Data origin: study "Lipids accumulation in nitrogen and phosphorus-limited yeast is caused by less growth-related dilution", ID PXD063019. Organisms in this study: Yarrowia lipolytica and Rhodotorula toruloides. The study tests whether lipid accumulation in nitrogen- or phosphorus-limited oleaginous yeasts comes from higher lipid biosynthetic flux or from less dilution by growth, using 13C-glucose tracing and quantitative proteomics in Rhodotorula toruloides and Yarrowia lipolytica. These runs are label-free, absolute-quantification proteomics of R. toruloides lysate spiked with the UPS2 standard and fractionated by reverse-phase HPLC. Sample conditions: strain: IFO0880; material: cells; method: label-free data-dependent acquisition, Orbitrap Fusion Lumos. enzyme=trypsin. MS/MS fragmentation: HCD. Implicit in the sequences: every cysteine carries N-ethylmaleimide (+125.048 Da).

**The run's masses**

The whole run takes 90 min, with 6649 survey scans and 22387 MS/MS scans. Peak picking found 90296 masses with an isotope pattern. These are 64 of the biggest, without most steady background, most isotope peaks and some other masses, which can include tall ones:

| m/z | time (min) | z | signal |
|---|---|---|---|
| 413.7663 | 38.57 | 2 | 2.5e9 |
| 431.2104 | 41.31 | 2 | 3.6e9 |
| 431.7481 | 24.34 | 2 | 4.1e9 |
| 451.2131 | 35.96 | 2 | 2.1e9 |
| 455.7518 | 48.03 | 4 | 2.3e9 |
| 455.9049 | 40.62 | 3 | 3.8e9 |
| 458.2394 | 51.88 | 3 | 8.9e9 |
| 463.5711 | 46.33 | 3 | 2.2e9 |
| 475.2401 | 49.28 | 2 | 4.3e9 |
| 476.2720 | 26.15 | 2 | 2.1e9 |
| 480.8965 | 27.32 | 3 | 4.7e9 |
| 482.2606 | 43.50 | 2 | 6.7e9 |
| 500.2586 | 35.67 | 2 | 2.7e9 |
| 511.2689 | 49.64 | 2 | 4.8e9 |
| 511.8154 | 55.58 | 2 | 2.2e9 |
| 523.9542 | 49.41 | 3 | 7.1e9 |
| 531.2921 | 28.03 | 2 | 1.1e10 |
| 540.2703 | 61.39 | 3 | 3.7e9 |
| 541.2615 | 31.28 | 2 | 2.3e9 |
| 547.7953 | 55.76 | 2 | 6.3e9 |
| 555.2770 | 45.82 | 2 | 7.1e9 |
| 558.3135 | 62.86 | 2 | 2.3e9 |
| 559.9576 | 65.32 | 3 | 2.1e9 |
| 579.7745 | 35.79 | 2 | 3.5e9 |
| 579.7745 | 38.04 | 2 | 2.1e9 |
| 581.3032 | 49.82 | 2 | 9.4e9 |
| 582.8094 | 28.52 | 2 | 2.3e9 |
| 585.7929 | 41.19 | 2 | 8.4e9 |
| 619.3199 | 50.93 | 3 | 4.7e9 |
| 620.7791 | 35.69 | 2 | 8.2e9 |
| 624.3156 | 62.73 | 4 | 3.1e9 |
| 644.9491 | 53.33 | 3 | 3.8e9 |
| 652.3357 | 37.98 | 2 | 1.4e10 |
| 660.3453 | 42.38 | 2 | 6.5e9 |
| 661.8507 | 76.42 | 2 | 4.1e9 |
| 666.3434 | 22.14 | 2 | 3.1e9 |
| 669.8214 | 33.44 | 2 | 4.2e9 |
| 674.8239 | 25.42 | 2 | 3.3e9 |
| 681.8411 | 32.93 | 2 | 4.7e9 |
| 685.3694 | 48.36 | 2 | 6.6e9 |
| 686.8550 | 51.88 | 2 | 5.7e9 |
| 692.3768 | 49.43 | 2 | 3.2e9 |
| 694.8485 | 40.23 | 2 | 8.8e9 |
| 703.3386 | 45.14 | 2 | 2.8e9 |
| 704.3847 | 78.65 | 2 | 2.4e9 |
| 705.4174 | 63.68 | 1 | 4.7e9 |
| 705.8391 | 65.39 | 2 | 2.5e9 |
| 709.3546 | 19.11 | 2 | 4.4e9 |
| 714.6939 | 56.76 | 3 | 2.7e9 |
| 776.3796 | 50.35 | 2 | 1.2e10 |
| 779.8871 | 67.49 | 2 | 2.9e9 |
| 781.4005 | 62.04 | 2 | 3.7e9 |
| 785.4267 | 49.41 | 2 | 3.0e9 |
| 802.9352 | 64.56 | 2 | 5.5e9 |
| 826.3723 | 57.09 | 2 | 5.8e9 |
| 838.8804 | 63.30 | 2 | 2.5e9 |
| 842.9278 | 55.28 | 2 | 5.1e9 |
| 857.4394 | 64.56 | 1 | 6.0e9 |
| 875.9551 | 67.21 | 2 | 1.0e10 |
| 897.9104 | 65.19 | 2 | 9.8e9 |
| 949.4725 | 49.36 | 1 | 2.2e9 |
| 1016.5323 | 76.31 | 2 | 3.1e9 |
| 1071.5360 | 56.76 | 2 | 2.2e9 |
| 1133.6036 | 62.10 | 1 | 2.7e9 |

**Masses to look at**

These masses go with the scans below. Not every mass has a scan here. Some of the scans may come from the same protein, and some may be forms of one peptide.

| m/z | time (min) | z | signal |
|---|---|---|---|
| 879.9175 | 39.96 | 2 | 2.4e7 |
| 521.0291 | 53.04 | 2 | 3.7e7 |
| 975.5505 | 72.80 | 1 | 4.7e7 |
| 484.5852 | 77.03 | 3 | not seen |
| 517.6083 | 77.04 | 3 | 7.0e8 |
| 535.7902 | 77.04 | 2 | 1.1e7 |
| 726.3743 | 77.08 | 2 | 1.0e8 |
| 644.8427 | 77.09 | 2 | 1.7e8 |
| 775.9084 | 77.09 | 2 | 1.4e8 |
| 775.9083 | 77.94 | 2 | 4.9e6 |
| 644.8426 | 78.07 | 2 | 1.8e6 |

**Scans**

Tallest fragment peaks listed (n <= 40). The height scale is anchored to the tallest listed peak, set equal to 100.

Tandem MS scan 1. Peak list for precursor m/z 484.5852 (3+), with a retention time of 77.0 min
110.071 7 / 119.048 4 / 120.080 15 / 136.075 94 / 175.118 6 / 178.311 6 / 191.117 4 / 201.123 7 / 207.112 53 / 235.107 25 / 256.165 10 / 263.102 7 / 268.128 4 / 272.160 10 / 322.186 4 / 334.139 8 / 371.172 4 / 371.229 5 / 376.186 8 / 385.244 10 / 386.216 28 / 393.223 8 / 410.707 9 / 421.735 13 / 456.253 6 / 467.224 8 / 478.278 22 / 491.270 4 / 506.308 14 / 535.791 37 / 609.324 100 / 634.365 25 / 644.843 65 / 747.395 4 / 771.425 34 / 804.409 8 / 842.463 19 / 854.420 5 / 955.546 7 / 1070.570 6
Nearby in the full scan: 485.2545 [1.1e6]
Matched peaks:
* 175.118 = y1
* 322.186 = y2
* 393.223 = y3
* 506.308 = y4
* 634.365 = y5
* 771.425 = y6
* 386.216 = y6^2+
* 842.463 = y7
* 421.735 = y7^2+
* 955.546 = y8
* 478.278 = y8^2+
* 1070.570 = y9
* 535.791 = y9^2+
* 609.324 = y10^2+
* 644.843 = y11^2+
* 235.107 = b2
* 207.112 = a2
* 263.102 = int. FD
* 334.139 = int. AFD
* 376.186 = int. FDL
* 110.071 = imm. H
* 120.080 = imm. F
* 136.075 = imm. Y
Peptide call: YAFDLAHQLAFR (prob. 0.99)
Source protein: Cytochrome b-c1 complex subunit 2, mitochondrial (FGENESH: predicted gene_17.68, A0A0K3CP13)

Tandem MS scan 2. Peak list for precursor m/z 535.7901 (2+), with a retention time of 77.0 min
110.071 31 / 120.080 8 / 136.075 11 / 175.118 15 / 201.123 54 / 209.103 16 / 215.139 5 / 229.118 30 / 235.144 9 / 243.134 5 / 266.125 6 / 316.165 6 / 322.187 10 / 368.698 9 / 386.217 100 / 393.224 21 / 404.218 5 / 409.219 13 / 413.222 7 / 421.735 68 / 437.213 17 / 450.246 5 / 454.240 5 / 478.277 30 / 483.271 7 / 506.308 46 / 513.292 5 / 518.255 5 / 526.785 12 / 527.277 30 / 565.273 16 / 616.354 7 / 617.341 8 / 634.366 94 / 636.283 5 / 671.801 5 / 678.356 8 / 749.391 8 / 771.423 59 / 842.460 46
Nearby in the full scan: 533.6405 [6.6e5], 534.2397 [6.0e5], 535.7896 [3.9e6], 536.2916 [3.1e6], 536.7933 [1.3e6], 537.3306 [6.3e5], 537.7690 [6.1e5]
Against scan 1, this peptide measures about 381.17 Da lighter. Shared peaks include scan 1's y3, y4, y5, y6, y6^2+, y7, y7^2+ and y8^2+.
Matched peaks:
* 175.118 = y1
* 322.187 = y2
* 393.224 = y3
* 506.308 = y4
* 634.366 = y5
* 771.423 = y6
* 386.217 = y6^2+
* 842.460 = y7
* 421.735 = y7^2+
* 478.277 = y8^2+
* 229.118 = b2
* 437.213 = b4
* 565.273 = b5
* 678.356 = b6
* 749.391 = b7
* 617.341 = y5-NH3
* 413.222 = y7-NH3^2+
* 201.123 = a2
* 409.219 = a4
* 526.785 = p-H2O^2+
* 527.277 = p-NH3^2+
* 209.103 = int. AH
* 266.125 = int. HQ
* 450.246 = int. LAHQ
* 110.071 = imm. H
* 120.080 = imm. F
Peptide call: DLAHQLAFR (prob. 0.99)
Source protein: Cytochrome b-c1 complex subunit 2, mitochondrial (FGENESH: predicted gene_17.68, A0A0K3CP13)

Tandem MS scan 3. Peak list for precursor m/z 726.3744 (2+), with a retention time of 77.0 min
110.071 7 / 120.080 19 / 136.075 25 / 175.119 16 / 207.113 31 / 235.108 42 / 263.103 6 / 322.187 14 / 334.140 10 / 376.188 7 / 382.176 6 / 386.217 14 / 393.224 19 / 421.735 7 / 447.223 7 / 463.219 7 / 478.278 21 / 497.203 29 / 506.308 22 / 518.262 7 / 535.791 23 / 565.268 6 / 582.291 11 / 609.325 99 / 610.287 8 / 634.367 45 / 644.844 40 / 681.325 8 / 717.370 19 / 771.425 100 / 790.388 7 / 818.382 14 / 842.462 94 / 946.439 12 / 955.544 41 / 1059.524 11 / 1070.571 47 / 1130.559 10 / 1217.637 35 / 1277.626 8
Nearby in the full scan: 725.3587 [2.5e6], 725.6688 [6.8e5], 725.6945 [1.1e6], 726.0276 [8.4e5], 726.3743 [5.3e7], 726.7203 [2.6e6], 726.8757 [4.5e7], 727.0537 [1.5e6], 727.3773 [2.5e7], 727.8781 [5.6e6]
The same neutral mass as scan 1, in a different charge state and at about the same time. The peaks in common include scan 1's y7, y7^2+, y8, y8^2+, y9, y9^2+, y10^2+ and y11^2+.
Matched peaks:
* 175.119 = y1
* 322.187 = y2
* 393.224 = y3
* 506.308 = y4
* 634.367 = y5
* 771.425 = y6
* 386.217 = y6^2+
* 842.462 = y7
* 421.735 = y7^2+
* 955.544 = y8
* 478.278 = y8^2+
* 1070.571 = y9
* 535.791 = y9^2+
* 1217.637 = y10
* 609.325 = y10^2+
* 644.844 = y11^2+
* 235.108 = b2
* 382.176 = b3
* 497.203 = b4
* 610.287 = b5
* 681.325 = b6
* 818.382 = b7
* 946.439 = b8
* 1059.524 = b9
* 1130.559 = b10
* 1277.626 = b11
* 207.113 = a2
* 582.291 = a5
* 790.388 = a7
* 717.370 = p-H2O^2+
* 263.103 = int. FD
* 334.140 = int. AFD
* 376.188 = int. FDL
* 447.223 = int. AFDL
* 110.071 = imm. H
* 120.080 = imm. F
* 136.075 = imm. Y
Peptide call: YAFDLAHQLAFR (prob. 0.99)
Source protein: Cytochrome b-c1 complex subunit 2, mitochondrial (FGENESH: predicted gene_17.68, A0A0K3CP13)

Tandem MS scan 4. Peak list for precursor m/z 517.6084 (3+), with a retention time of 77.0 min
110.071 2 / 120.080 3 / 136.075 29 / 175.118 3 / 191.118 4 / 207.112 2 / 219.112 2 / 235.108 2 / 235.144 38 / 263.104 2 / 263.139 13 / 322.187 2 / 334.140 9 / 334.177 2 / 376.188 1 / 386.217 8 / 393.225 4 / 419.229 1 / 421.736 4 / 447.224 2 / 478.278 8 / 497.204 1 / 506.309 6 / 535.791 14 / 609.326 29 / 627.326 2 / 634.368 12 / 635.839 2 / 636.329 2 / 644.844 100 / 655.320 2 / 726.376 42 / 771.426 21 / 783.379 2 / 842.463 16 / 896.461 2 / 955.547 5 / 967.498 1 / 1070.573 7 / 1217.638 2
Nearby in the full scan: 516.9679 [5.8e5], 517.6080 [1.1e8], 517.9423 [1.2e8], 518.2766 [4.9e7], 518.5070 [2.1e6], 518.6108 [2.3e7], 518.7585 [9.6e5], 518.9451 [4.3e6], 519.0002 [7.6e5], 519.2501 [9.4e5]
Relative to scan 3, this peptide measures about 99.07 Da heavier. The peaks in common include scan 3's y7^2+, y8, y8^2+, y9, y9^2+, y10, y10^2+ and y11^2+. Moved by the same mass: scan 3's b2 to 334.177 (b3 here).
Matched peaks:
* 175.118 = y1
* 322.187 = y2
* 393.225 = y3
* 506.309 = y4
* 634.368 = y5
* 771.426 = y6
* 386.217 = y6^2+
* 842.463 = y7
* 421.736 = y7^2+
* 955.547 = y8
* 478.278 = y8^2+
* 1070.573 = y9
* 535.791 = y9^2+
* 1217.638 = y10
* 609.326 = y10^2+
* 644.844 = y11^2+
* 726.376 = y12^2+
* 263.139 = b2
* 334.177 = b3
* 635.839 = y11-H2O^2+
* 636.329 = y11-NH3^2+
* 235.144 = a2
* 191.118 = int. AF-CO
* 207.112 = int. YA-CO
* 219.112 = int. AF
* 235.108 = int. YA
* 263.104 = int. FD
* 334.140 = int. AFD
* 376.188 = int. FDL
* 447.224 = int. AFDL
* 497.204 = int. YAFD
* 110.071 = imm. H
* 120.080 = imm. F
* 136.075 = imm. Y
Peptide call: VYAFDLAHQLAFR (prob. 0.99)
Source protein: Cytochrome b-c1 complex subunit 2, mitochondrial (FGENESH: predicted gene_17.68, A0A0K3CP13)

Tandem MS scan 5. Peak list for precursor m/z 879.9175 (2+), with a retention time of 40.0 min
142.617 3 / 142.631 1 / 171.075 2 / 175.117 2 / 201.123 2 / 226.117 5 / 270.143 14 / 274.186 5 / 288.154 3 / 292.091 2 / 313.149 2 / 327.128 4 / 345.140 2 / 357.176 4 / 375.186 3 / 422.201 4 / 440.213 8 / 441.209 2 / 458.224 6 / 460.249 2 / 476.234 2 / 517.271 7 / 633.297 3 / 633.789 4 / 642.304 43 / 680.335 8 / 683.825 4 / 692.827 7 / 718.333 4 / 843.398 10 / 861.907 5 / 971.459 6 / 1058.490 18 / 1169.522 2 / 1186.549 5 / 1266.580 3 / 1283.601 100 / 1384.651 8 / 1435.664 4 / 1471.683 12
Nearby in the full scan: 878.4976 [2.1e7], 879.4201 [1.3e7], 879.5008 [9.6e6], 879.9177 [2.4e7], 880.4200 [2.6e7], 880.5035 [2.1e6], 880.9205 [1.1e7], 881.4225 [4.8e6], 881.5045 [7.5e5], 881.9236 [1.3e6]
Matched peaks:
* 175.117 = y1
* 274.186 = y2
* 460.249 = y4
* 517.271 = y5
* 680.335 = y6
* 843.398 = y7
* 971.459 = y8
* 1058.490 = y9
* 1186.549 = y10
* 1283.601 = y11
* 642.304 = y11^2+
* 1384.651 = y12
* 692.827 = y12^2+
* 1471.683 = y13
* 288.154 = b3
* 375.186 = b4
* 476.234 = b5
* 1169.522 = y10-NH3
* 1266.580 = y11-NH3
* 633.297 = y11-H2O^2+
* 633.789 = y11-NH3^2+
* 683.825 = y12-H2O^2+
* 270.143 = b3-H2O
* 357.176 = b4-H2O
* 458.224 = b5-H2O
* 201.123 = int. SI
* 226.117 = int. PQ
* 313.149 = int. PQS
* 441.209 = int. PQSQ
Peptide call: SSISTPQSQYYGGEVR (prob. 0.99)
Source protein: Cytochrome b-c1 complex subunit 2, mitochondrial (FGENESH: predicted gene_17.68, A0A0K3CP13)

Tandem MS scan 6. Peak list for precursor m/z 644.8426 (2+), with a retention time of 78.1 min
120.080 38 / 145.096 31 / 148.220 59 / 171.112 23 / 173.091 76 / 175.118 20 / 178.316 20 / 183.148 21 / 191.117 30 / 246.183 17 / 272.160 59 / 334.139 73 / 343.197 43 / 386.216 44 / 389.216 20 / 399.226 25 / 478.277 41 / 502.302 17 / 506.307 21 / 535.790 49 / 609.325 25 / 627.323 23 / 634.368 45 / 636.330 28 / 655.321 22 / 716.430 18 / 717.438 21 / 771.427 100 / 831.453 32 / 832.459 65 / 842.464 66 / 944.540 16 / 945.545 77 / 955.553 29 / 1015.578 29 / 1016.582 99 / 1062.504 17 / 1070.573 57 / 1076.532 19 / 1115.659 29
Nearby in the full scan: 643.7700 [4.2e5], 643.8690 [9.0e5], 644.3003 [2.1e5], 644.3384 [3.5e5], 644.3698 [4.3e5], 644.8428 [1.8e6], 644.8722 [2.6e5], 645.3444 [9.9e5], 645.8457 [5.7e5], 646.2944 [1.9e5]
Against scan 1, this peptide measures about 163.06 Da lighter. Recurring here: scan 1's y6, y6^2+, y7, y8, y8^2+, y9, y9^2+ and y10^2+.
Matched peaks:
* 175.118 = y1
* 506.307 = y4
* 634.368 = y5
* 771.427 = y6
* 386.216 = y6^2+
* 842.464 = y7
* 955.553 = y8
* 478.277 = y8^2+
* 1070.573 = y9
* 535.790 = y9^2+
* 609.325 = y10^2+
* 334.139 = b3
* 655.321 = b6
* 191.117 = a2
* 627.323 = a6
* 636.330 = p-NH3^2+
* 120.080 = imm. F
Peptide call: AFDLAHQLAFR (prob. 0.99)
Source protein: Cytochrome b-c1 complex subunit 2, mitochondrial (FGENESH: predicted gene_17.68, A0A0K3CP13)

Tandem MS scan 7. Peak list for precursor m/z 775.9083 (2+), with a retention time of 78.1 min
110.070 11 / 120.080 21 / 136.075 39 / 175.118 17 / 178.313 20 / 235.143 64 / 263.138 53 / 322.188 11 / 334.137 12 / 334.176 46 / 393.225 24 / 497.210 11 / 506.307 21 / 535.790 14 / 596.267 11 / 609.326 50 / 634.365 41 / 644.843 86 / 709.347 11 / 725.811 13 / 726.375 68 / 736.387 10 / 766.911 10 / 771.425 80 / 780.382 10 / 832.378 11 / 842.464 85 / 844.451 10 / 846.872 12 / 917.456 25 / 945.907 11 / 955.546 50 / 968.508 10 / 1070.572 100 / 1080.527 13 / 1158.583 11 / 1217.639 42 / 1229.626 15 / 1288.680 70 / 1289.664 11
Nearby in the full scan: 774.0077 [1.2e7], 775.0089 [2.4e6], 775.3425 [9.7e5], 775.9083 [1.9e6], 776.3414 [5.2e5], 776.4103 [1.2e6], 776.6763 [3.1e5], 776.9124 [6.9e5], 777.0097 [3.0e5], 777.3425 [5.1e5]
Same neutral mass as scan 4, at another charge. Shared peaks include that scan's y7, y8, y9, y9^2+, y10, y10^2+, y11^2+ and y12^2+.
Matched peaks:
* 175.118 = y1
* 322.188 = y2
* 393.225 = y3
* 506.307 = y4
* 634.365 = y5
* 771.425 = y6
* 842.464 = y7
* 955.546 = y8
* 1070.572 = y9
* 535.790 = y9^2+
* 1217.639 = y10
* 609.326 = y10^2+
* 1288.680 = y11
* 644.843 = y11^2+
* 726.375 = y12^2+
* 263.138 = b2
* 334.176 = b3
* 596.267 = b5
* 709.347 = b6
* 780.382 = b7
* 917.456 = b8
* 1158.583 = b10
* 1229.626 = b11
* 235.143 = a2
* 766.911 = p-H2O^2+
* 334.137 = int. AFD
* 110.070 = imm. H
* 120.080 = imm. F
* 136.075 = imm. Y
Peptide call: VYAFDLAHQLAFR (prob. 0.99)
Source protein: Cytochrome b-c1 complex subunit 2, mitochondrial (FGENESH: predicted gene_17.68, A0A0K3CP13)

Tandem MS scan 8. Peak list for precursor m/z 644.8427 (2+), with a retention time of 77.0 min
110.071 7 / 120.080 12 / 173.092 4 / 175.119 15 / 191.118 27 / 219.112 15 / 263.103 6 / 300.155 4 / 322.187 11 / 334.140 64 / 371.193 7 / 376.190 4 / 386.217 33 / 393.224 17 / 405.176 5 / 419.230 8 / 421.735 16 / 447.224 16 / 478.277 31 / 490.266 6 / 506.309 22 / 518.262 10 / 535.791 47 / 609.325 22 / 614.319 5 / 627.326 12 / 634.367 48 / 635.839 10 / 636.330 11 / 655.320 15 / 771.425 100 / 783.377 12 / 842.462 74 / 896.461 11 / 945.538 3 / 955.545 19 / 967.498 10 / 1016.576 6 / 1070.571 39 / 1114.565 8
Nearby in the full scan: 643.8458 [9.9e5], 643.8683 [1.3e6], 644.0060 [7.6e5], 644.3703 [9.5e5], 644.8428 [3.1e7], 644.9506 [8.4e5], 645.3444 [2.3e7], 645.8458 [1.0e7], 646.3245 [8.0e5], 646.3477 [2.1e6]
The same precursor as scan 6. Shared peaks include scan 6's y6, y6^2+, y7, y8, y8^2+, y9, y9^2+ and y10^2+.
Matched peaks:
* 175.119 = y1
* 322.187 = y2
* 393.224 = y3
* 506.309 = y4
* 634.367 = y5
* 771.425 = y6
* 386.217 = y6^2+
* 842.462 = y7
* 421.735 = y7^2+
* 955.545 = y8
* 478.277 = y8^2+
* 1070.571 = y9
* 535.791 = y9^2+
* 609.325 = y10^2+
* 219.112 = b2
* 334.140 = b3
* 447.224 = b4
* 518.262 = b5
* 655.320 = b6
* 783.377 = b7
* 896.461 = b8
* 967.498 = b9
* 1114.565 = b10
* 191.118 = a2
* 419.230 = a4
* 490.266 = a5
* 627.326 = a6
* 635.839 = p-H2O^2+
* 636.330 = p-NH3^2+
* 263.103 = int. FD
* 300.155 = int. DLA
* 110.071 = imm. H
* 120.080 = imm. F
Peptide call: AFDLAHQLAFR (prob. 0.99)
Source protein: Cytochrome b-c1 complex subunit 2, mitochondrial (FGENESH: predicted gene_17.68, A0A0K3CP13)

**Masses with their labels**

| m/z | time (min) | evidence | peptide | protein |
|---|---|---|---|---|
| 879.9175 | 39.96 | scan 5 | SSISTPQSQYYGGEVR | Cytochrome b-c1 complex subunit 2, mitochondrial (A0A0K3CP13) |
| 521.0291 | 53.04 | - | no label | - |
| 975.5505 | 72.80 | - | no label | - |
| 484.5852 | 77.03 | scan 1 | YAFDLAHQLAFR | Cytochrome b-c1 complex subunit 2, mitochondrial (A0A0K3CP13) |
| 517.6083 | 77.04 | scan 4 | VYAFDLAHQLAFR | Cytochrome b-c1 complex subunit 2, mitochondrial (A0A0K3CP13) |
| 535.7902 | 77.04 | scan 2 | DLAHQLAFR | Cytochrome b-c1 complex subunit 2, mitochondrial (A0A0K3CP13) |
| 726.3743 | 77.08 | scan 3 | YAFDLAHQLAFR | Cytochrome b-c1 complex subunit 2, mitochondrial (A0A0K3CP13) |
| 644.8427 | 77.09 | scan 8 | AFDLAHQLAFR | Cytochrome b-c1 complex subunit 2, mitochondrial (A0A0K3CP13) |
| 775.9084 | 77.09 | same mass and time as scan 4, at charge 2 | VYAFDLAHQLAFR | Cytochrome b-c1 complex subunit 2, mitochondrial (A0A0K3CP13) |
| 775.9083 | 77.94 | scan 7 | VYAFDLAHQLAFR | Cytochrome b-c1 complex subunit 2, mitochondrial (A0A0K3CP13) |
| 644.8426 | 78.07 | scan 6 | AFDLAHQLAFR | Cytochrome b-c1 complex subunit 2, mitochondrial (A0A0K3CP13) |

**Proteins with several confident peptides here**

- Scans 1, 2, 3, 4, 5, 6, 7 and 8: 5 peptides of Cytochrome b-c1 complex subunit 2, mitochondrial (FGENESH: predicted gene_17.68, A0A0K3CP13). These scans cover residues 160-172 and 232-247 of its 1176 residues.